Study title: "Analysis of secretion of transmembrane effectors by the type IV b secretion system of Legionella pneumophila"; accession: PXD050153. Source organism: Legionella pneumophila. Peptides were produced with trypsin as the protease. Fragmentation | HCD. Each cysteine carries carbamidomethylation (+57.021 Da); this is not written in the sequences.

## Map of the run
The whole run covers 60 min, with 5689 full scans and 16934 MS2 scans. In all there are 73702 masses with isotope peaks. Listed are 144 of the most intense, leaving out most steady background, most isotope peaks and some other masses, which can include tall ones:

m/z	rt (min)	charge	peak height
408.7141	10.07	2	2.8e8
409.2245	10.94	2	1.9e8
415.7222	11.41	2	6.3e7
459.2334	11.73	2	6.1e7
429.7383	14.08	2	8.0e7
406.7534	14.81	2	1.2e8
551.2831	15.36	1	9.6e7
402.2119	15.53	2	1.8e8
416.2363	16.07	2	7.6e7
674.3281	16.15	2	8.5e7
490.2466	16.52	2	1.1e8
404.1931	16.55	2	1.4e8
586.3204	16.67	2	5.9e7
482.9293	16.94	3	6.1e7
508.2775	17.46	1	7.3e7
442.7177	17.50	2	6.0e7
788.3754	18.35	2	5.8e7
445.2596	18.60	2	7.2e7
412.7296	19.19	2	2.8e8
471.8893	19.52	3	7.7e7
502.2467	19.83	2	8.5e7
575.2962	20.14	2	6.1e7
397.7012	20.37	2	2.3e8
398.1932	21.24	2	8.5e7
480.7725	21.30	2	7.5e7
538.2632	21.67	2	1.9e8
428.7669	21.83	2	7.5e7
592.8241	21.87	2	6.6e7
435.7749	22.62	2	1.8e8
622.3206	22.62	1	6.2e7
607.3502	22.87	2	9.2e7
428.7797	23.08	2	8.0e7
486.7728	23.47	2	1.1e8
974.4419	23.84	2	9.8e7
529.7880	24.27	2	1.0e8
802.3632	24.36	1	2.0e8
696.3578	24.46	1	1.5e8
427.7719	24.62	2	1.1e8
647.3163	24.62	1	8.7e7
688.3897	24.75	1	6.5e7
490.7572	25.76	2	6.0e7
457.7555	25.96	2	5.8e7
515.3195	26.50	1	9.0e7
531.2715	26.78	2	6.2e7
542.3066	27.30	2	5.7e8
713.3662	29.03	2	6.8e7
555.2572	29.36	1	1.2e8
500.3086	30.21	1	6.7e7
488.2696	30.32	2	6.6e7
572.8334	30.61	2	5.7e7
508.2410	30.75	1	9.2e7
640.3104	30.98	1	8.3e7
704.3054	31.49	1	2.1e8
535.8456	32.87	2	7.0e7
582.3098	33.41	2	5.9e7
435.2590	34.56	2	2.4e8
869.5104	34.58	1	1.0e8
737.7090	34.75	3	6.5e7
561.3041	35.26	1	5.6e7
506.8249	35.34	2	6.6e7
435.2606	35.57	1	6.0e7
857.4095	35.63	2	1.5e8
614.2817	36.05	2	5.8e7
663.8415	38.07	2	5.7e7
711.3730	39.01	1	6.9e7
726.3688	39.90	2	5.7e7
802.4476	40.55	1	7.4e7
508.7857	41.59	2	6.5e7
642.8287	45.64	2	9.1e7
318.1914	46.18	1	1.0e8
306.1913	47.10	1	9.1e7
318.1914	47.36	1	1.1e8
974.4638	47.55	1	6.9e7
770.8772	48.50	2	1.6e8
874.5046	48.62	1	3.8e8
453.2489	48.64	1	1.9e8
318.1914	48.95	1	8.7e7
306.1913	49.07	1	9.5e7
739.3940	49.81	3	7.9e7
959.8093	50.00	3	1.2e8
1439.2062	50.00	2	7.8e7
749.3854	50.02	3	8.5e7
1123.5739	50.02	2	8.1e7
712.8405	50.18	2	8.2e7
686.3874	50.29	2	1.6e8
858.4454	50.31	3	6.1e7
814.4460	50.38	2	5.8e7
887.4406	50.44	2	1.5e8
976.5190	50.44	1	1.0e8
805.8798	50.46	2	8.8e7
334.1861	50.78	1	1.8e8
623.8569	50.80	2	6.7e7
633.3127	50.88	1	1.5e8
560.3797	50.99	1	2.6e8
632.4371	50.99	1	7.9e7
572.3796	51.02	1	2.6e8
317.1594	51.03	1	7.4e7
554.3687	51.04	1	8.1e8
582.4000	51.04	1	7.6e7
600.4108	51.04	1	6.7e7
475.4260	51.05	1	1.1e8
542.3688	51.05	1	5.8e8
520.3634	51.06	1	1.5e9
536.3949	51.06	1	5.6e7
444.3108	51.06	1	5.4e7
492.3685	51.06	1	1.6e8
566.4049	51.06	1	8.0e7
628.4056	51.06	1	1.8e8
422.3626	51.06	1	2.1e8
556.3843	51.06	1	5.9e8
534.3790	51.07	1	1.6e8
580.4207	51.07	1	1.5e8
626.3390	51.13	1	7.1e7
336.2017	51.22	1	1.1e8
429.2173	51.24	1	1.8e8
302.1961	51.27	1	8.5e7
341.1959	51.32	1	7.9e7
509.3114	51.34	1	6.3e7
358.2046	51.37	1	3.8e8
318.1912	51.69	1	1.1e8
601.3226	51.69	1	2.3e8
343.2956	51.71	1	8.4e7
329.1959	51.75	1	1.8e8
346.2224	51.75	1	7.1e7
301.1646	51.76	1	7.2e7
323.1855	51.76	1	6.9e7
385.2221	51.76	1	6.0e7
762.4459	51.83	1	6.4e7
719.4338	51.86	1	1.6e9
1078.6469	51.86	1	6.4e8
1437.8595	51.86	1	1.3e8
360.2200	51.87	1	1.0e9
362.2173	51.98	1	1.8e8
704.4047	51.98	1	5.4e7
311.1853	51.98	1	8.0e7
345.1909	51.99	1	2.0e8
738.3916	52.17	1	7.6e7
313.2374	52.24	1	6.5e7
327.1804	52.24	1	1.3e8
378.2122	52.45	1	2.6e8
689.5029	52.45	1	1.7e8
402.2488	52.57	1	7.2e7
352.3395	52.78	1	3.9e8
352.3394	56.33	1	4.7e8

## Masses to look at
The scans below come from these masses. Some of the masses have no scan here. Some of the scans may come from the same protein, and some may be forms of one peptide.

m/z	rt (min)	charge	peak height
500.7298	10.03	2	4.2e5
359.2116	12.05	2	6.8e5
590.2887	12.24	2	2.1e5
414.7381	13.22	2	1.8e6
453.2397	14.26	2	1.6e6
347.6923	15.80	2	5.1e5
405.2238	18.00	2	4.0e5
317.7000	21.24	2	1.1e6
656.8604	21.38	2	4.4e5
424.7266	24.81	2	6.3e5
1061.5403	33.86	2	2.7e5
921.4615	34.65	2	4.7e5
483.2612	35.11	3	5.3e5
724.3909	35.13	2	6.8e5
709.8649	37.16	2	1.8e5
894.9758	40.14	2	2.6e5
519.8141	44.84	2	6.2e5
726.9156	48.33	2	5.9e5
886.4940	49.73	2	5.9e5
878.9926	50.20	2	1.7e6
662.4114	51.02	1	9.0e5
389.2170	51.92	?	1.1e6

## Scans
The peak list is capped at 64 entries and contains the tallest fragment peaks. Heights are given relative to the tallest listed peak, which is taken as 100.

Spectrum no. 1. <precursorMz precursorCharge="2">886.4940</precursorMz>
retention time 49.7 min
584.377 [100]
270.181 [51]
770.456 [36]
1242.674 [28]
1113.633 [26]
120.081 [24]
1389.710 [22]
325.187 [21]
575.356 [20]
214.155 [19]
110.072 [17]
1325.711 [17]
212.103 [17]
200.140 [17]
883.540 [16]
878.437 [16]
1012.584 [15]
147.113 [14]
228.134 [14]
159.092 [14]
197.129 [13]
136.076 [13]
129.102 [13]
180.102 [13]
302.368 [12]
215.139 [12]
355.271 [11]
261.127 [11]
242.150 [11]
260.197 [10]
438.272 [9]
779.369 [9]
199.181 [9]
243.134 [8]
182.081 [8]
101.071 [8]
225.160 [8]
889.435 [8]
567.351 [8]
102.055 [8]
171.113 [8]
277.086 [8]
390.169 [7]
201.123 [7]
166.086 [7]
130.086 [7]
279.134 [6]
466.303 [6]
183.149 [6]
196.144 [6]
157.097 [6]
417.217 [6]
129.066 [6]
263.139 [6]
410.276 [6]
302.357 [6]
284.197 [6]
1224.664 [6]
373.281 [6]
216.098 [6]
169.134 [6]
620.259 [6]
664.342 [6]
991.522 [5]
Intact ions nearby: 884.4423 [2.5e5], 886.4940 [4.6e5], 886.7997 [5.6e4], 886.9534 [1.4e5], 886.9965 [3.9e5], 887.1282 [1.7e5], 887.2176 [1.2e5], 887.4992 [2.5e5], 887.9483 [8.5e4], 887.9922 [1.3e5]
Peak identities: 147.113: y1 | 260.197: y2 | 373.281: y3 | 584.377: y5 | 770.456: y6 | 883.540: y7 | 1012.584: y8 | 1113.633: y9 | 1242.674: y10 | 1389.710: y11 | 157.097: b2 | 270.181: b3 | 889.435: b8 | 130.086: y1-NH3 | 355.271: y3-H2O | 567.351: y5-NH3 | 1224.664: y10-H2O | 1325.711: y11-CH4SO | 466.303: b5-CH4SO | 129.102: a2 | 171.113: int. GI | 200.140: int. NL-CO | 212.103: int. PN | 215.139: int. EL-CO | 228.134: int. NL | 243.134: int. EL | 261.127: int. IM(ox) | 277.086: int. M(ox)E | 284.197: int. GII | 325.187: int. PNL | 390.169: int. IM(ox)E | 438.272: int. PNLI | 102.055: imm E | 159.092: imm W
Candidate peptides:
  VGIIM(ox)ETELWPNLIK: good, 90%

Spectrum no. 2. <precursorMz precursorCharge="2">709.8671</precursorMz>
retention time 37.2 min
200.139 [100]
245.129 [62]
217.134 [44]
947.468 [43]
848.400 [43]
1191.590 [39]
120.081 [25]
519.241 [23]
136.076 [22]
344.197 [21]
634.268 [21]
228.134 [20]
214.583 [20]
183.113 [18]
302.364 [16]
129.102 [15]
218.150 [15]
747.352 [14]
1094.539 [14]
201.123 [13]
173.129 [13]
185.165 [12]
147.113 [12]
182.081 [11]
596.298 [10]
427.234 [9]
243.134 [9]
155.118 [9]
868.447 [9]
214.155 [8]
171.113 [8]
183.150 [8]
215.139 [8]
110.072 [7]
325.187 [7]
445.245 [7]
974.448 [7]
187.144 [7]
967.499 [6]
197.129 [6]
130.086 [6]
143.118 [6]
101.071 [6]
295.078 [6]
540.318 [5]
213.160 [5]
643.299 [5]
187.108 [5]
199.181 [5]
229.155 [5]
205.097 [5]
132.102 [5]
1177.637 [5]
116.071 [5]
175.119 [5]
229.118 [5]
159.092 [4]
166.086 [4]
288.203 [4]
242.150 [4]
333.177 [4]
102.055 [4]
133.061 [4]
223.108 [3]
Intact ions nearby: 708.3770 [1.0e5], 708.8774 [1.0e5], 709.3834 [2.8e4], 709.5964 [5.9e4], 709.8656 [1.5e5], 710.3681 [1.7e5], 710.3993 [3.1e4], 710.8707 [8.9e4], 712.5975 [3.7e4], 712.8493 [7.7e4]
Peak identities: 147.113: y1 | 218.150: y2 | 333.177: y3 | 519.241: y5 | 634.268: y6 | 747.352: y7 | 848.400: y8 | 947.468: y9 | 1094.539: y10 | 1191.590: y11 | 596.298: y11^2 | 228.134: b2 | 325.187: b3 | 129.102: y1-H2O | 130.086: y1-NH3 | 201.123: y2-NH3 | 200.139: a2 | 187.144: int. TI-CO | 197.129: int. TI-H2O | 215.139: int. TI | 217.134: int. PF-CO | 229.118: int. ID | 245.129: int. PF | 344.197: int. PFV | 445.245: int. PFVT | 102.055: imm E | 120.081: imm F
Candidate peptides:
  NLPFVTIDGEDAK: good, 90%

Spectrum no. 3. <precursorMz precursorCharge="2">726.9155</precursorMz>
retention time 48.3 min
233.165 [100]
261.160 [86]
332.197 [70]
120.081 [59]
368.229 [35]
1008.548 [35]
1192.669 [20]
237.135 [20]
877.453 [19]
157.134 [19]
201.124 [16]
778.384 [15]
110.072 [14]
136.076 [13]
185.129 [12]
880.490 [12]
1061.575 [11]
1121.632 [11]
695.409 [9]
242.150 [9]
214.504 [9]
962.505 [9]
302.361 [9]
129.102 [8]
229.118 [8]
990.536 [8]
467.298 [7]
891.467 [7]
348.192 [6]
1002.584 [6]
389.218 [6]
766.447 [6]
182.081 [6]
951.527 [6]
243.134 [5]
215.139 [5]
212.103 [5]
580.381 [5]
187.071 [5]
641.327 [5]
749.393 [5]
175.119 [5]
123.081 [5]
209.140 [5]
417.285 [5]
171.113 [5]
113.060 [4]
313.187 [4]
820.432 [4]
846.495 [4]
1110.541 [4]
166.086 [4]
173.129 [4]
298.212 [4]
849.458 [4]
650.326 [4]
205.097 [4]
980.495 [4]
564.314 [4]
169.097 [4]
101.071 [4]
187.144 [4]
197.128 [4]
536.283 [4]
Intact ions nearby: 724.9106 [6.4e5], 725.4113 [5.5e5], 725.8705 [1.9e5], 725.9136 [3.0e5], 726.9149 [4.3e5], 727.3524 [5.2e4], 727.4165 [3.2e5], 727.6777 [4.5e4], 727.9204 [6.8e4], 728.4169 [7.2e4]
Peak identities: 368.229: y3 | 467.298: y4 | 580.381: y5 | 695.409: y6 | 766.447: y7 | 880.490: y8 | 951.527: y9 | 1008.548: y10 | 1121.632: y11 | 1192.669: y12 | 261.160: b2 | 332.197: b3 | 990.536: y10-H2O | 233.165: a2 | 157.134: int. IA-CO | 171.113: int. LG | 185.129: int. IA | 187.071: int. AD | 201.124: int. DL-CO | 209.140: int. VH-CO | 229.118: int. DL | 237.135: int. VH | 242.150: int. ALG | 298.212: int. IAL | 313.187: int. ALGA | 110.072: imm H | 120.081: imm F
Candidate peptides:
  FIALGANADLVHVL: firm, 99%

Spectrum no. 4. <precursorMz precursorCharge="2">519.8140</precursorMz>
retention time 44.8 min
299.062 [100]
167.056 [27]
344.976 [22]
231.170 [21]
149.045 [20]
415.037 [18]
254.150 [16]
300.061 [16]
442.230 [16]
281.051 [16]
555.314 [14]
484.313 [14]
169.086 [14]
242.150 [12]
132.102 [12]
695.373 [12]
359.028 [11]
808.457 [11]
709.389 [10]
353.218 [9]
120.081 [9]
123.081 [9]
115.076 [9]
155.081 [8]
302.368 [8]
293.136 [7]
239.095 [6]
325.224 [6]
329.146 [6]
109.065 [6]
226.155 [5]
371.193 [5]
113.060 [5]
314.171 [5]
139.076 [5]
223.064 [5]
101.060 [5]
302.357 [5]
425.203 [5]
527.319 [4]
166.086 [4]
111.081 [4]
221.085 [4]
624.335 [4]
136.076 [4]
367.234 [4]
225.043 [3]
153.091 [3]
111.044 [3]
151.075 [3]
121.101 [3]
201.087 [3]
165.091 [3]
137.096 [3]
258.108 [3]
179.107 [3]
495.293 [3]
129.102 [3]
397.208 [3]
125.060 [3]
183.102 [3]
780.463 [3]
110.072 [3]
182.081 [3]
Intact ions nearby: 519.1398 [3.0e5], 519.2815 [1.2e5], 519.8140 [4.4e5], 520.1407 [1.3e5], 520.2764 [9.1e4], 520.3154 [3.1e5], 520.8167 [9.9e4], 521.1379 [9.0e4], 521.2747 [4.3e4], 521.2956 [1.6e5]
Peak identities: 132.102: y1 | 231.170: y2 | 484.313: y5 | 242.150: b2 | 371.193: b3 | 442.230: b4 | 555.314: b5 | 709.389: b7 | 808.457: b8 | 425.203: b4-NH3 | 527.319: a5 | 780.463: a8 | 254.150: int. PGV | 314.171: int. EAI | 329.146: int. QEA | 353.218: int. PGVV | 367.234: int. IPGV
Candidate peptides:
  LQEAIPGVVL: firm, 99%

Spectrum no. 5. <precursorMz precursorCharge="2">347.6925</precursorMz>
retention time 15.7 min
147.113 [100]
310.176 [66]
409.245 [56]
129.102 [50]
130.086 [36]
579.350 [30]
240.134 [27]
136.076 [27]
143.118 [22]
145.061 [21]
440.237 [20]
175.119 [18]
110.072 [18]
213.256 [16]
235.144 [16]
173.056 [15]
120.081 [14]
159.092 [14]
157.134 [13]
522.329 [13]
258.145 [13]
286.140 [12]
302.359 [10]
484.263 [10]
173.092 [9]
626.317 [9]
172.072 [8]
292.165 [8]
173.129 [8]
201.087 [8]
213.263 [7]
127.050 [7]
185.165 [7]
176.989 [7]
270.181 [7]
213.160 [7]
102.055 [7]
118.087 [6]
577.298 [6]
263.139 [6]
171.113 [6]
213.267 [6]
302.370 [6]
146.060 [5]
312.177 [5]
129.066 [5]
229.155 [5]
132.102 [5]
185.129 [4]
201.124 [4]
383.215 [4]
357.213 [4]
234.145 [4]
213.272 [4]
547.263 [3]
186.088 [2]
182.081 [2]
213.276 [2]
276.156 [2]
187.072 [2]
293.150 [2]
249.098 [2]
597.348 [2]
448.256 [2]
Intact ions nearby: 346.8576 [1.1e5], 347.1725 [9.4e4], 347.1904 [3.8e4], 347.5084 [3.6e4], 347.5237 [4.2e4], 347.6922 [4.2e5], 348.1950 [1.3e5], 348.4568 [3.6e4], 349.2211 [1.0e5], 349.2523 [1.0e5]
Peak identities: nothing assigned
Candidate peptides: no peptide assigned

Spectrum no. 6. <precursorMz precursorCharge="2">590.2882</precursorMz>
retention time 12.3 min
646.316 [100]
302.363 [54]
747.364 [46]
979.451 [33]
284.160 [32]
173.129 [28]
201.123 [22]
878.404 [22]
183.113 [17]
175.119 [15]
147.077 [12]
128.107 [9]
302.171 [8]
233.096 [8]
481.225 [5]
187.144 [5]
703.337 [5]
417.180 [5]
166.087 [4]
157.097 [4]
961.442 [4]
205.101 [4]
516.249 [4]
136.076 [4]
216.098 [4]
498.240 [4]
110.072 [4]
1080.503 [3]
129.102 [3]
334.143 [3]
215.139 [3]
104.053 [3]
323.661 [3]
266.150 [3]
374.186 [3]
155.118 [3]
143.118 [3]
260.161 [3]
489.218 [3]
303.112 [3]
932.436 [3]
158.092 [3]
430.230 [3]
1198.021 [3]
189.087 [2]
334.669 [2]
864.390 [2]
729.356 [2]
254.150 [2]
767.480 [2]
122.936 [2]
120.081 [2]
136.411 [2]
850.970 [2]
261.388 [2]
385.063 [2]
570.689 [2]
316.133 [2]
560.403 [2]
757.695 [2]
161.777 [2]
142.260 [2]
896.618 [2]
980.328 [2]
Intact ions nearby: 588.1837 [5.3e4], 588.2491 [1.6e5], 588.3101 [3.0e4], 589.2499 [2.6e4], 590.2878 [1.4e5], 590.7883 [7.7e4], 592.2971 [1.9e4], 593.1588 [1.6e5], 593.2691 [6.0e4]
Peak identities: 175.119: y1 | 646.316: y6 | 323.661: y6^2 | 747.364: y7 | 374.186: y7^2 | 878.404: y8 | 979.451: y9 | 1080.503: y10 | 201.123: b2 | 302.171: b3 | 158.092: y1-NH3 | 729.356: y7-H2O | 961.442: y9-H2O | 481.225: y9-H2O^2 | 183.113: b2-H2O | 284.160: b3-H2O | 516.249: b5-H2O | 173.129: a2 | 205.101: int. TM-CO | 233.096: int. TM | 316.133: int. TTM-H2O | 334.143: int. TTM | 104.053: imm M
Candidate peptides:
  VTTMTPTGSER: firm, 99%

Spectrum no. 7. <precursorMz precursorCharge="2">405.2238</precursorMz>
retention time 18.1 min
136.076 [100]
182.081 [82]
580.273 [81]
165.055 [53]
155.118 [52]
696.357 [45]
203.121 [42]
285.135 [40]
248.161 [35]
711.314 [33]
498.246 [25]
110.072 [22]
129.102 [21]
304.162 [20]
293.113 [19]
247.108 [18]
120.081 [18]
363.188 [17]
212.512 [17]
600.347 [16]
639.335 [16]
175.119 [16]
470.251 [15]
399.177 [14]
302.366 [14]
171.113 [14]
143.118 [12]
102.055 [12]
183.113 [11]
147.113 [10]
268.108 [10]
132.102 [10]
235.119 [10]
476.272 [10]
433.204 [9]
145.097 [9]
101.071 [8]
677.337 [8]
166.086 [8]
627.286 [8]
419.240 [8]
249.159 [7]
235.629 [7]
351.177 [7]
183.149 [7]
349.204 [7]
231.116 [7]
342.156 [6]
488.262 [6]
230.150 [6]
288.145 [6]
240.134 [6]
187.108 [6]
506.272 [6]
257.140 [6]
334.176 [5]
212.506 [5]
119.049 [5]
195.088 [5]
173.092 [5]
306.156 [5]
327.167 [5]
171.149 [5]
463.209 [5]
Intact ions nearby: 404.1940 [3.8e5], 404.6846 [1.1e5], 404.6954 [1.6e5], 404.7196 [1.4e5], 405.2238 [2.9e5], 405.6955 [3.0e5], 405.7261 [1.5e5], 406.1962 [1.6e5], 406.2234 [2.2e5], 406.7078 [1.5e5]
Peak identities: 147.113: y1 | 248.161: y2 | 363.188: y3 | 476.272: y4 | 639.335: y5 | 696.357: y6 | 171.113: b2 | 334.176: b3 | 129.102: y1-H2O | 230.150: y2-H2O | 143.118: a2 | 136.076: imm Y
Candidate peptides:
  LGYIDTK: firm, 99%

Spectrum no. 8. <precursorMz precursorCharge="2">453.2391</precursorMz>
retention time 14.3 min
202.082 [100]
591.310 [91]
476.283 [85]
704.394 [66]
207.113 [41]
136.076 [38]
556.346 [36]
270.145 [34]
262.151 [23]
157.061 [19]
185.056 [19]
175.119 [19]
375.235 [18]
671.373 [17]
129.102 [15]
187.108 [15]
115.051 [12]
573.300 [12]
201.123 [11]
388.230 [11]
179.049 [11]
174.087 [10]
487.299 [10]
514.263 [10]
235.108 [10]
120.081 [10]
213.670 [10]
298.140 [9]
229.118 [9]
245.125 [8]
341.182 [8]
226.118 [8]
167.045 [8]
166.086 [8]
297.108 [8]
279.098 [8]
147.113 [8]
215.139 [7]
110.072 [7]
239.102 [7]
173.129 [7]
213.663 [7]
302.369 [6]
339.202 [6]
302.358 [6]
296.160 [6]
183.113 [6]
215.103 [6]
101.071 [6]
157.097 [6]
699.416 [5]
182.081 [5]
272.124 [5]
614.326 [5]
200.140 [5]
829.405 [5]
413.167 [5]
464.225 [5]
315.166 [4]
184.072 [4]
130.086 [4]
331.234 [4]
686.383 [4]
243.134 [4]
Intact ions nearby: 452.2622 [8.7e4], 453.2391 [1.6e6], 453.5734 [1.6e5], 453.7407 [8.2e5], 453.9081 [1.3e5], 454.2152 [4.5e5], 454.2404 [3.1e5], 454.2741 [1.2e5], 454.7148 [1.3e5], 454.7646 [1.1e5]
Peak identities: 175.119: y1 | 262.151: y2 | 375.235: y3 | 476.283: y4 | 591.310: y5 | 296.160: y5^2 | 704.394: y6 | 202.082: b2 | 315.166: b3 | 245.125: y2-NH3 | 573.300: y5-H2O | 686.383: y6-H2O | 184.072: b2-H2O | 185.056: b2-NH3 | 298.140: b3-NH3 | 413.167: b4-NH3 | 174.087: a2 | 173.129: int. IS-CO | 183.113: int. IS-H2O | 201.123: int. IS | 215.139: int. TI | 229.118: int. LD
Candidate peptides:
  SNLDTISR: firm, 98%

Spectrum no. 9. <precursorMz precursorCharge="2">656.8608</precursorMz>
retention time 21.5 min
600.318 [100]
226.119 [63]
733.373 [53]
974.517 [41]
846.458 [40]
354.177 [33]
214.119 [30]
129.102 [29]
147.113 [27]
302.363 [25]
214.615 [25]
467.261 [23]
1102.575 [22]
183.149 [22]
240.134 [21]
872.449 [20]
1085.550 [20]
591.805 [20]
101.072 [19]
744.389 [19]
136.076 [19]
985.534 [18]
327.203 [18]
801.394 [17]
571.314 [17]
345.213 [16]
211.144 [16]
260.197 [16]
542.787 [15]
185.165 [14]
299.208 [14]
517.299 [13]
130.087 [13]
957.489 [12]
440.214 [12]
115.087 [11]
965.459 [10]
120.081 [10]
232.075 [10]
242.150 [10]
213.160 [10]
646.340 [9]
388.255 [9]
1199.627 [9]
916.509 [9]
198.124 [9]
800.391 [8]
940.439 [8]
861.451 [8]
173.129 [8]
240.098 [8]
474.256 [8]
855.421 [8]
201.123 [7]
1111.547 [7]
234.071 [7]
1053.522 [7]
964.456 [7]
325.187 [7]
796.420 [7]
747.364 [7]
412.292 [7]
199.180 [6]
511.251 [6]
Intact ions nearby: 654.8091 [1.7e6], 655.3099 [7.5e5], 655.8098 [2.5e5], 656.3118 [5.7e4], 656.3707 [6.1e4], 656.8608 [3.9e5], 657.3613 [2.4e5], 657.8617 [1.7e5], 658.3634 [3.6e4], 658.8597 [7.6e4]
Peak identities: 147.113: y1 | 260.197: y2 | 388.255: y3 | 517.299: y4 | 646.340: y5 | 733.373: y6 | 846.458: y7 | 974.517: y8 | 1102.575: y9 | 1199.627: y10 | 600.318: y10^2 | 211.144: b2 | 467.261: b4 | 796.420: b7 | 1053.522: b9 | 129.102: y1-H2O | 130.087: y1-NH3 | 957.489: y8-NH3 | 1085.550: y9-NH3 | 542.787: y9-H2O^2 | 591.805: y10-NH3^2 | 183.149: a2 | 173.129: int. IS-CO | 198.124: int. PQ-CO | 201.123: int. IS | 226.119: int. PQ | 242.150: int. QI | 354.177: int. PQQ | 101.072: imm Q
Candidate peptides:
  IPQQISEEQLK: firm, 99%

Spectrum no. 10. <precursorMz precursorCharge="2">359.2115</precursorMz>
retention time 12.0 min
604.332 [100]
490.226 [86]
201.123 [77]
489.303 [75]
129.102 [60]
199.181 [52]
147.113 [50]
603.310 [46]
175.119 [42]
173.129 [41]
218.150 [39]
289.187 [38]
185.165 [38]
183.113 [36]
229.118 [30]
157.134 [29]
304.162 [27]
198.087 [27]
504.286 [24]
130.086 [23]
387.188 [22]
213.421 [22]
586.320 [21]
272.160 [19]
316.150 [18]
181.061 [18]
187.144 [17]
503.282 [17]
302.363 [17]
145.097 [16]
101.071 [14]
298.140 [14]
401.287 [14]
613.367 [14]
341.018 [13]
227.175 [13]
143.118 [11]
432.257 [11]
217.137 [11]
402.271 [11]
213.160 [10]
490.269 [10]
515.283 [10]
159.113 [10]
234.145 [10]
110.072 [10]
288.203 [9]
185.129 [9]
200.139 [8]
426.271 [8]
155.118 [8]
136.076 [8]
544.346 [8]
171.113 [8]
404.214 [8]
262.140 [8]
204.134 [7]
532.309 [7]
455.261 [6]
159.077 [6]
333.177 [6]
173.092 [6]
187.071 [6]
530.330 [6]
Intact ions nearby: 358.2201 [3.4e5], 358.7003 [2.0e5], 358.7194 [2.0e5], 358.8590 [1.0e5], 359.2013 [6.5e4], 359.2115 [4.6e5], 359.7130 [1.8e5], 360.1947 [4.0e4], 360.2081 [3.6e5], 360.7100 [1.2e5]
Peak identities: 147.113: y1 | 218.150: y2 | 289.187: y3 | 402.271: y4 | 489.303: y5 | 604.332: y6 | 229.118: b2 | 316.150: b3 | 129.102: y1-H2O | 130.086: y1-NH3 | 200.139: y2-H2O | 272.160: y3-NH3 | 586.320: y6-H2O | 298.140: b3-H2O | 201.123: a2 | 387.188: int. DSLA
Candidate peptides:
  LDSLAAK: firm, 99%

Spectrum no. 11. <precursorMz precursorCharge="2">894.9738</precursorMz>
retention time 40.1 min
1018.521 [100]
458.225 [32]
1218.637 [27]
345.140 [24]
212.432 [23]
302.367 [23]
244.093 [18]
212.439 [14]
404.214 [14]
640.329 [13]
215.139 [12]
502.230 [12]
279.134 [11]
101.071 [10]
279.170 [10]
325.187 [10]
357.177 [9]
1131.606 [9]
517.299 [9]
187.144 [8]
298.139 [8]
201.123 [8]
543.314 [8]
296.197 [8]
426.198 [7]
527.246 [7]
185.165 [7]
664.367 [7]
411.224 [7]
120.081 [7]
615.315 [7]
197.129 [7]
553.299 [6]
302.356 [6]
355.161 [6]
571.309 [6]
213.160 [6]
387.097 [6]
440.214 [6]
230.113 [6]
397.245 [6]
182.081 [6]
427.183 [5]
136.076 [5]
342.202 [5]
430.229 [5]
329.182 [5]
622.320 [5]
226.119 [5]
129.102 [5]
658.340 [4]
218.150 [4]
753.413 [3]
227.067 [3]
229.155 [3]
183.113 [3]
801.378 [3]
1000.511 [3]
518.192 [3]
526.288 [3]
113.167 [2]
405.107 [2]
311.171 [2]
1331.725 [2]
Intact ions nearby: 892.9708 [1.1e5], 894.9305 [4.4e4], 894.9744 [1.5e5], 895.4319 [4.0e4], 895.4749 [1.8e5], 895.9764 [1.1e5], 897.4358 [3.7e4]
Peak identities: 218.150: y2 | 404.214: y4 | 517.299: y5 | 664.367: y6 | 1018.521: y9 | 1131.606: y10 | 1218.637: y11 | 1331.725: y12 | 215.139: b2 | 458.225: b4 | 571.309: b5 | 658.340: b6 | 129.102: y1-H2O | 201.123: y2-NH3 | 329.182: y3-H2O | 1000.511: y9-H2O | 197.129: b2-H2O | 325.187: b3-H2O | 440.214: b4-H2O | 553.299: b5-H2O | 640.329: b6-H2O | 753.413: b7-H2O | 187.144: a2 | 430.229: a4 | 543.314: a5 | 226.119: int. PQ | 230.113: int. TQ | 244.093: int. QD | 345.140: int. TQD | 355.161: int. PQE | 357.177: int. QDI | 502.230: int. PQEF | 615.315: int. PQEFI | 101.071: imm Q | 120.081: imm F
Candidate peptides:
  LTQDISIPQEFIGEAK: firm, 99%

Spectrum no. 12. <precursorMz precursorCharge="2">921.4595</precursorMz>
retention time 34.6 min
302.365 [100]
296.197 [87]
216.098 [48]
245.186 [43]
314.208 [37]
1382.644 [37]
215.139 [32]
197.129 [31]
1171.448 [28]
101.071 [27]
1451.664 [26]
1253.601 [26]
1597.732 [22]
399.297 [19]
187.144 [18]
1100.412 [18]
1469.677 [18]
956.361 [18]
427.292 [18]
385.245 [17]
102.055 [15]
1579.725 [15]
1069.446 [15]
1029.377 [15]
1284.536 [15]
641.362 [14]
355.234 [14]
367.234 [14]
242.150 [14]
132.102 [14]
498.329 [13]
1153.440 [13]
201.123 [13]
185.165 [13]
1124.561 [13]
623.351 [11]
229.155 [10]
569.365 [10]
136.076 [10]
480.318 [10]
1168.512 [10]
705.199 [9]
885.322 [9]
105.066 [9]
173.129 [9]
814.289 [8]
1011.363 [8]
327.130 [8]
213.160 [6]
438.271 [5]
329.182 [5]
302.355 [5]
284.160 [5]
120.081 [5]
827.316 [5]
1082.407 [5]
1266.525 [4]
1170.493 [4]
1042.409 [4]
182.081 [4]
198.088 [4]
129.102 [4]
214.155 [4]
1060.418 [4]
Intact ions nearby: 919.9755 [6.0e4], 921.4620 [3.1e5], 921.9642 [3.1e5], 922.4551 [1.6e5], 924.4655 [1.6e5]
Peak identities: 132.102: y1 | 245.186: y2 | 215.139: b2 | 314.208: b3 | 427.292: b4 | 498.329: b5 | 569.365: b6 | 1124.561: b11 | 1253.601: b12 | 1382.644: b13 | 1469.677: b14 | 1597.732: b15 | 355.234: y3-H2O | 1168.512: y10-H2O | 197.129: b2-H2O | 296.197: b3-H2O | 480.318: b5-H2O | 1451.664: b14-H2O | 1579.725: b15-H2O | 187.144: a2 | 399.297: a4 | 173.129: int. TV-CO | 185.165: int. VI-CO | 198.088: int. SQ-H2O | 201.123: int. TV | 213.160: int. VI | 214.155: int. QI-CO | 216.098: int. SQ | 242.150: int. QI | 329.182: int. SQI | 385.245: int. TVIA | 101.071: imm Q | 102.055: imm E
Candidate peptides:
  LTVIAASTHDDEESQIL: firm, 99%

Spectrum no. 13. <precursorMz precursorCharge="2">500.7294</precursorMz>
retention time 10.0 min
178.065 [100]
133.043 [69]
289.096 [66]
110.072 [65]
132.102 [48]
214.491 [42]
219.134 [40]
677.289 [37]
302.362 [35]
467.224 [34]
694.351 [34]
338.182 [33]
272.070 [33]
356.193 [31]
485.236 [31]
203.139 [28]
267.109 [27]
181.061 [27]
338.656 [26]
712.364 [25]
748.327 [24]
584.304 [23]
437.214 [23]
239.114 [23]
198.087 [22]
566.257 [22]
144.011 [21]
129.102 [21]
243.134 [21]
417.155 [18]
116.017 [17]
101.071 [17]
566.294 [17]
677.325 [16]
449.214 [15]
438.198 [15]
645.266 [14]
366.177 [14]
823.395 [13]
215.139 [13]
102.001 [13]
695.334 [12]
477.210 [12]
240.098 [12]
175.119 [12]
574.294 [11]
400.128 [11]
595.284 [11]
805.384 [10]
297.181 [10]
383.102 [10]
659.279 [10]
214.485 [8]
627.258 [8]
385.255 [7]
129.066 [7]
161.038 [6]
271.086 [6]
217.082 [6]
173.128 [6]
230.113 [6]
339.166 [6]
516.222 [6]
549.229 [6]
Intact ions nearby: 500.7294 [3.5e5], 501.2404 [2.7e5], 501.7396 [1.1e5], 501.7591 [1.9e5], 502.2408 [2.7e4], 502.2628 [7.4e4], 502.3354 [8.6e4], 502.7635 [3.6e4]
Peak identities: 219.134: y2 | 356.193: y3 | 485.236: y4 | 584.304: y5 | 712.364: y6 | 289.096: b2 | 417.155: b3 | 516.222: b4 | 645.266: b5 | 338.182: y3-H2O | 467.224: y4-H2O | 566.294: y5-H2O | 694.351: y6-H2O | 695.334: y6-NH3 | 823.395: y7-NH3 | 271.086: b2-H2O | 272.070: b2-NH3 | 400.128: b3-NH3 | 627.258: b5-H2O | 133.043: a1 | 239.114: int. HT | 267.109: int. EH | 366.177: int. VEH | 101.071: imm Q | 110.072: imm H
Candidate peptides:
  CQQVEHTV: firm, 99%

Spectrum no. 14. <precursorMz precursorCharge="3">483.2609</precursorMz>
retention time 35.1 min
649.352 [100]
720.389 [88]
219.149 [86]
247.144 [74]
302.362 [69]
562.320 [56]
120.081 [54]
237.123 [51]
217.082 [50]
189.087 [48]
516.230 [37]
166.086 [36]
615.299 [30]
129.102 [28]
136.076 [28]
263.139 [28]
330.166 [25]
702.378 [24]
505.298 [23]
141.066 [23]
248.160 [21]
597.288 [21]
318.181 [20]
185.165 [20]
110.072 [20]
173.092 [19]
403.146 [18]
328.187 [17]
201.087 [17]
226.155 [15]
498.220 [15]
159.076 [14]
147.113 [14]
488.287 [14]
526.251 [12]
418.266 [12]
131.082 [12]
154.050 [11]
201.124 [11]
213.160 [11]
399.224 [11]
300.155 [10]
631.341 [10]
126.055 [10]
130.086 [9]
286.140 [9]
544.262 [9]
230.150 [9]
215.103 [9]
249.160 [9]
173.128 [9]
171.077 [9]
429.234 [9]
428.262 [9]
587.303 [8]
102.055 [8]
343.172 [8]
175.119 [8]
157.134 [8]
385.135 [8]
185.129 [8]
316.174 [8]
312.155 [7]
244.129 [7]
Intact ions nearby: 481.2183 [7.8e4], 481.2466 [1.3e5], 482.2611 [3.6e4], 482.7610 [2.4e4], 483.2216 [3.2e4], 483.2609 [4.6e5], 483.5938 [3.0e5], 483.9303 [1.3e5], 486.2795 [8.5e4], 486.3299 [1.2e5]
Peak identities: 147.113: y1 | 248.160: y2 | 418.266: y4 | 505.298: y5 | 562.320: y6 | 649.352: y7 | 720.389: y8 | 217.082: b2 | 330.166: b3 | 429.234: b4 | 544.262: b5 | 615.299: b6 | 129.102: y1-H2O | 130.086: y1-NH3 | 230.150: y2-H2O | 201.124: y4-NH3^2 | 631.341: y7-H2O | 316.174: y7-H2O^2 | 702.378: y8-H2O | 312.155: b3-H2O | 526.251: b5-H2O | 597.288: b6-H2O | 189.087: a2 | 587.303: a6 | 131.082: int. AS-CO | 141.066: int. AS-H2O | 157.134: int. AI-CO | 159.076: int. AS | 185.129: int. AI | 185.165: int. LV-CO | 213.160: int. LV | 215.103: int. VD | 286.140: int. VDA | 300.155: int. DAI | 328.187: int. LVD | 399.224: int. LVDA | 102.055: imm E
Candidate peptides:
  SELVDAIASGSGLTK: firm, 99%

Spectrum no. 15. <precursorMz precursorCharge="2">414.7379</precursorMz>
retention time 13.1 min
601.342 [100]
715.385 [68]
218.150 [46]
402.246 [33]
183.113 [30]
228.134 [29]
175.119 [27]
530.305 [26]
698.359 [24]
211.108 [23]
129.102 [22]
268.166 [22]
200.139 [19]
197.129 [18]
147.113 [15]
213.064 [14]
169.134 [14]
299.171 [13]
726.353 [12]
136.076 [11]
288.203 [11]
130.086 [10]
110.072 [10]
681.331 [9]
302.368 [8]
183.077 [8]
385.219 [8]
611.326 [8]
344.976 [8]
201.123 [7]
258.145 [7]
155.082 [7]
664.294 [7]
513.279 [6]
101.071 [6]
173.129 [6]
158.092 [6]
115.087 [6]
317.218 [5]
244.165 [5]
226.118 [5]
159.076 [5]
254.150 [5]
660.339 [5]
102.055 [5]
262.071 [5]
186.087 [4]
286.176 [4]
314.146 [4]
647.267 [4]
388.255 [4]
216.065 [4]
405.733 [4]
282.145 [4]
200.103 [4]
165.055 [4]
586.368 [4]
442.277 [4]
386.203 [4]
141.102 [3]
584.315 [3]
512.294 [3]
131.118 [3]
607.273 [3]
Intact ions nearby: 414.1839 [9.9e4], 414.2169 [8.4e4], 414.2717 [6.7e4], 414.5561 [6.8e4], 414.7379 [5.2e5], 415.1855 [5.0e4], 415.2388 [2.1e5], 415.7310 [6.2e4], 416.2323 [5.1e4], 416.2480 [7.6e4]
Peak identities: 175.119: y1 | 288.203: y2 | 402.246: y3 | 530.305: y4 | 601.342: y5 | 715.385: y6 | 228.134: b2 | 299.171: b3 | 158.092: y1-NH3 | 385.219: y3-NH3 | 512.294: y4-H2O | 513.279: y4-NH3 | 584.315: y5-NH3 | 698.359: y6-NH3 | 211.108: b2-NH3 | 282.145: b3-NH3 | 200.139: a2 | 405.733: precursor-H2O^2 | 186.087: int. NA | 200.103: int. AQ | 314.146: int. NAQ | 101.071: imm Q
Candidate peptides:
  LNAQNLR: firm, 99%

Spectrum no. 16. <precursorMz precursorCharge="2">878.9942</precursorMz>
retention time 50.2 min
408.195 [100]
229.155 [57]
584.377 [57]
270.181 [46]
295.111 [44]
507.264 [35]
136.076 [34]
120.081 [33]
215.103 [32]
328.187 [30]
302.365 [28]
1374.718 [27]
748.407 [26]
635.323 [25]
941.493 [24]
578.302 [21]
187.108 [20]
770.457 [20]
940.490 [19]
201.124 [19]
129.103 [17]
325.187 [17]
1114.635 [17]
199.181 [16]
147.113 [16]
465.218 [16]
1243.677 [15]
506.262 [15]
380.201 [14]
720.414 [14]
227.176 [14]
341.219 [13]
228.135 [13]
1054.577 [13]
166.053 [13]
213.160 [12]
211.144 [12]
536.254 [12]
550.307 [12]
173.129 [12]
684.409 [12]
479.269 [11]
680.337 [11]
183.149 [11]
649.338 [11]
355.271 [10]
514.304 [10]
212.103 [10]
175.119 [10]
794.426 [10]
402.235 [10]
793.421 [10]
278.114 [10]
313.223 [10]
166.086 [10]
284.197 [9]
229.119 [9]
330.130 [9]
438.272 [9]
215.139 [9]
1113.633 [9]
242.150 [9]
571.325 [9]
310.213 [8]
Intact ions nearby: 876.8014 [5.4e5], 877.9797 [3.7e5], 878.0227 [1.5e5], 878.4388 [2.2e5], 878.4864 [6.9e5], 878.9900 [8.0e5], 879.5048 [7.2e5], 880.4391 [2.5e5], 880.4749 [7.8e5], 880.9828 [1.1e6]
Peak identities: 147.113: y1 | 584.377: y5 | 770.457: y6 | 1113.633: y9 | 270.181: b3 | 514.304: b5 | 355.271: y3-H2O | 129.103: a2 | 1114.635: y9 isotope
Candidate peptides:
  VGIIMETELWPNLIK isolated at M+1: good, 85%

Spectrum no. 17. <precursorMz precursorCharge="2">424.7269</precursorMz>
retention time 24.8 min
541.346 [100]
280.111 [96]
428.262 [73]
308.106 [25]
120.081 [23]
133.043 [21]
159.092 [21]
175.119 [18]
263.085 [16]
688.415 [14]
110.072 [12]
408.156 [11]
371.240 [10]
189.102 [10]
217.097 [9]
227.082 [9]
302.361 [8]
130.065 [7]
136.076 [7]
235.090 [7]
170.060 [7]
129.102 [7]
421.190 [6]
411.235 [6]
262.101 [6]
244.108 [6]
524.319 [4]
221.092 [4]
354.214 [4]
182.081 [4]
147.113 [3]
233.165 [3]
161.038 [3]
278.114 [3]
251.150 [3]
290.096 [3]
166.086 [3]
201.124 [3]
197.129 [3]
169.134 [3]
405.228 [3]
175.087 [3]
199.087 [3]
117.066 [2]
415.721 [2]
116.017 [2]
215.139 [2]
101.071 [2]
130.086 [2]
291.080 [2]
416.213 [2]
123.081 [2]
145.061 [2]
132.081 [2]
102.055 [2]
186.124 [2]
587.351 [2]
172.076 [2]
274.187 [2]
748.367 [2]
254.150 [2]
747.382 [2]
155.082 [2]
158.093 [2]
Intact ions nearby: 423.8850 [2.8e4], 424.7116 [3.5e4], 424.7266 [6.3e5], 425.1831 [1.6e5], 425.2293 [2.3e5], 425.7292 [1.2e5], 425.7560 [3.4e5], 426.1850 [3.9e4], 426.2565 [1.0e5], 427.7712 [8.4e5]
Peak identities: 175.119: y1 | 274.187: y2 | 371.240: y3 | 428.262: y4 | 541.346: y5 | 688.415: y6 | 308.106: b2 | 421.190: b3 | 158.093: y1-NH3 | 354.214: y3-NH3 | 411.235: y4-NH3 | 524.319: y5-NH3 | 290.096: b2-H2O | 133.043: a1 | 280.111: a2 | 415.721: precursor-H2O^2 | 416.213: precursor-NH3^2 | 155.082: int. GP | 169.134: int. PV-CO | 197.129: int. PV | 254.150: int. GPV | 120.081: imm F
Candidate peptides:
  CFLGPVR: firm, 99%

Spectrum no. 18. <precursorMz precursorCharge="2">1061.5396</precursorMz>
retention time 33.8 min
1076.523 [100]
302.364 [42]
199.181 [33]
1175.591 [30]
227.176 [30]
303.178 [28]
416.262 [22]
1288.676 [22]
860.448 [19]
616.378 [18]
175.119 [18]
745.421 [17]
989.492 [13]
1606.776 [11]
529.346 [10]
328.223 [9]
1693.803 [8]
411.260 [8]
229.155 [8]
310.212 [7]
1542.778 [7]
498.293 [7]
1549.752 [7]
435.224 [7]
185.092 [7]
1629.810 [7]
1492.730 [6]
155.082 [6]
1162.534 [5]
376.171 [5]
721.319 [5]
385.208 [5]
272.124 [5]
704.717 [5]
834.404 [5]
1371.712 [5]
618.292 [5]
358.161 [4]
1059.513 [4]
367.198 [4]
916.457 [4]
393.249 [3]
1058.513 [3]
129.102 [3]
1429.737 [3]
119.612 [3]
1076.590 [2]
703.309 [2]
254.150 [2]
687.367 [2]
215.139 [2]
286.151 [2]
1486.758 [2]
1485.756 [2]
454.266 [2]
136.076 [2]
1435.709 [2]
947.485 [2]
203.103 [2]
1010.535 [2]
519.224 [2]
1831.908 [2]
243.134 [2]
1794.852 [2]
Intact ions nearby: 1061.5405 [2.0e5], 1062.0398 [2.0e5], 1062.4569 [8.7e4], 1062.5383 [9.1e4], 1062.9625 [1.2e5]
Peak identities: 175.119: y1 | 303.178: y2 | 416.262: y3 | 529.346: y4 | 616.378: y5 | 745.421: y6 | 860.448: y7 | 989.492: y8 | 1076.523: y9 | 1175.591: y10 | 1288.676: y11 | 1435.709: y12 | 1492.730: y13 | 1549.752: y14 | 1606.776: y15 | 1693.803: y16 | 1794.852: y17 | 227.176: b2 | 328.223: b3 | 687.367: b8 | 834.404: b9 | 947.485: b10 | 286.151: y2-NH3 | 1058.513: y9-H2O | 1371.712: y12-CH4SO | 1485.756: y14-CH4SO | 1542.778: y15-CH4SO | 1629.810: y16-CH4SO | 1831.908: y18-CH4SO | 310.212: b3-H2O | 411.260: b4-H2O | 498.293: b5-H2O | 199.181: a2 | 185.092: int. TT-H2O | 203.103: int. TT | 215.139: int. IT | 1486.758: y14-CH4SO isotope
Candidate peptides:
  IITTSGGGM(ox)LVSEDESLIQR: firm, 99%

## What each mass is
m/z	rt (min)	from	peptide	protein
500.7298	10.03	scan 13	CQQVEHTV	Lysosomal dipeptide transporter MFSD1 (A0AAP3HFC0)
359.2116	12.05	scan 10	LDSLAAK	Peptidase (A0AAN5T088)
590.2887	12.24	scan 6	VTTMTPTGSER	3-deoxy-D-manno-octulosonic acid transferase (A0AAN5PH34)
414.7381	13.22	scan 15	LNAQNLR	Lysosomal dipeptide transporter MFSD1 (A0AAP3HFC0)
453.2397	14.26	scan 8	SNLDTISR	3-deoxy-D-manno-octulosonic acid transferase (A0AAN5PH34)
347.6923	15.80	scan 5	unlabelled	-
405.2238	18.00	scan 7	LGYIDTK	SDR family NAD(P)-dependent oxidoreductase (A0AAN5T8V9)
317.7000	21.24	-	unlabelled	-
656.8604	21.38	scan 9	IPQQISEEQLK	vacB
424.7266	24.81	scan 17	CFLGPVR	Lysosomal dipeptide transporter MFSD1 (A0AAP3HFC0)
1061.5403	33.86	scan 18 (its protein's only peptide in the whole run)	IITTSGGGM(ox)LVSEDESLIQR	GDP-perosamine synthase (A0A2S6F1J1) (rests on one peptide)
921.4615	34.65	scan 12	LTVIAASTHDDEESQIL	3-deoxy-D-manno-octulosonic acid transferase (A0AAN5PH34)
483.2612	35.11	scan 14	SELVDAIASGSGLTK	HU family DNA-binding protein (A0A131NB36)
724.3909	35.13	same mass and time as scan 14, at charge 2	SELVDAIASGSGLTK	HU family DNA-binding protein (A0A131NB36)
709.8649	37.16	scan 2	NLPFVTIDGEDAK	vacB
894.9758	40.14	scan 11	LTQDISIPQEFIGEAK	vacB
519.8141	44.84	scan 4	LQEAIPGVVL	3-deoxy-D-manno-octulosonic acid transferase (A0AAN5PH34)
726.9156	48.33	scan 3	FIALGANADLVHVL	3-deoxy-D-manno-octulosonic acid transferase (A0AAN5PH34)
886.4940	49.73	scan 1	VGIIM(ox)ETELWPNLIK	3-deoxy-D-manno-octulosonic acid transferase (A0AAN5PH34)
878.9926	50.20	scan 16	VGIIMETELWPNLIK isolated at M+1	3-deoxy-D-manno-octulosonic acid transferase (A0AAN5PH34)
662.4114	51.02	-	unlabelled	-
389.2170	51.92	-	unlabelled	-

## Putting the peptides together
- Scans 1, 3, 4, 6, 8, 12 and 16: 6 peptides of 3-deoxy-D-manno-octulosonic acid transferase (JBJ86_05695, A0AAN5PH34). These scans cover residues 81-91, 124-138, 190-203, 232-248, 254-263 and 291-298 of its 421 residues.
- Scans 2, 9 and 11: 3 peptides of Ribonuclease R (vacB, A0A378K009). These scans cover residues 148-163, 224-234 and 241-253 of its 699 residues.
- Scans 13, 15 and 17: 3 peptides of Lysosomal dipeptide transporter MFSD1 (O6C86_12820, A0AAP3HFC0). These scans cover residues 125-131, 221-227 and 420-427 of its 427 residues.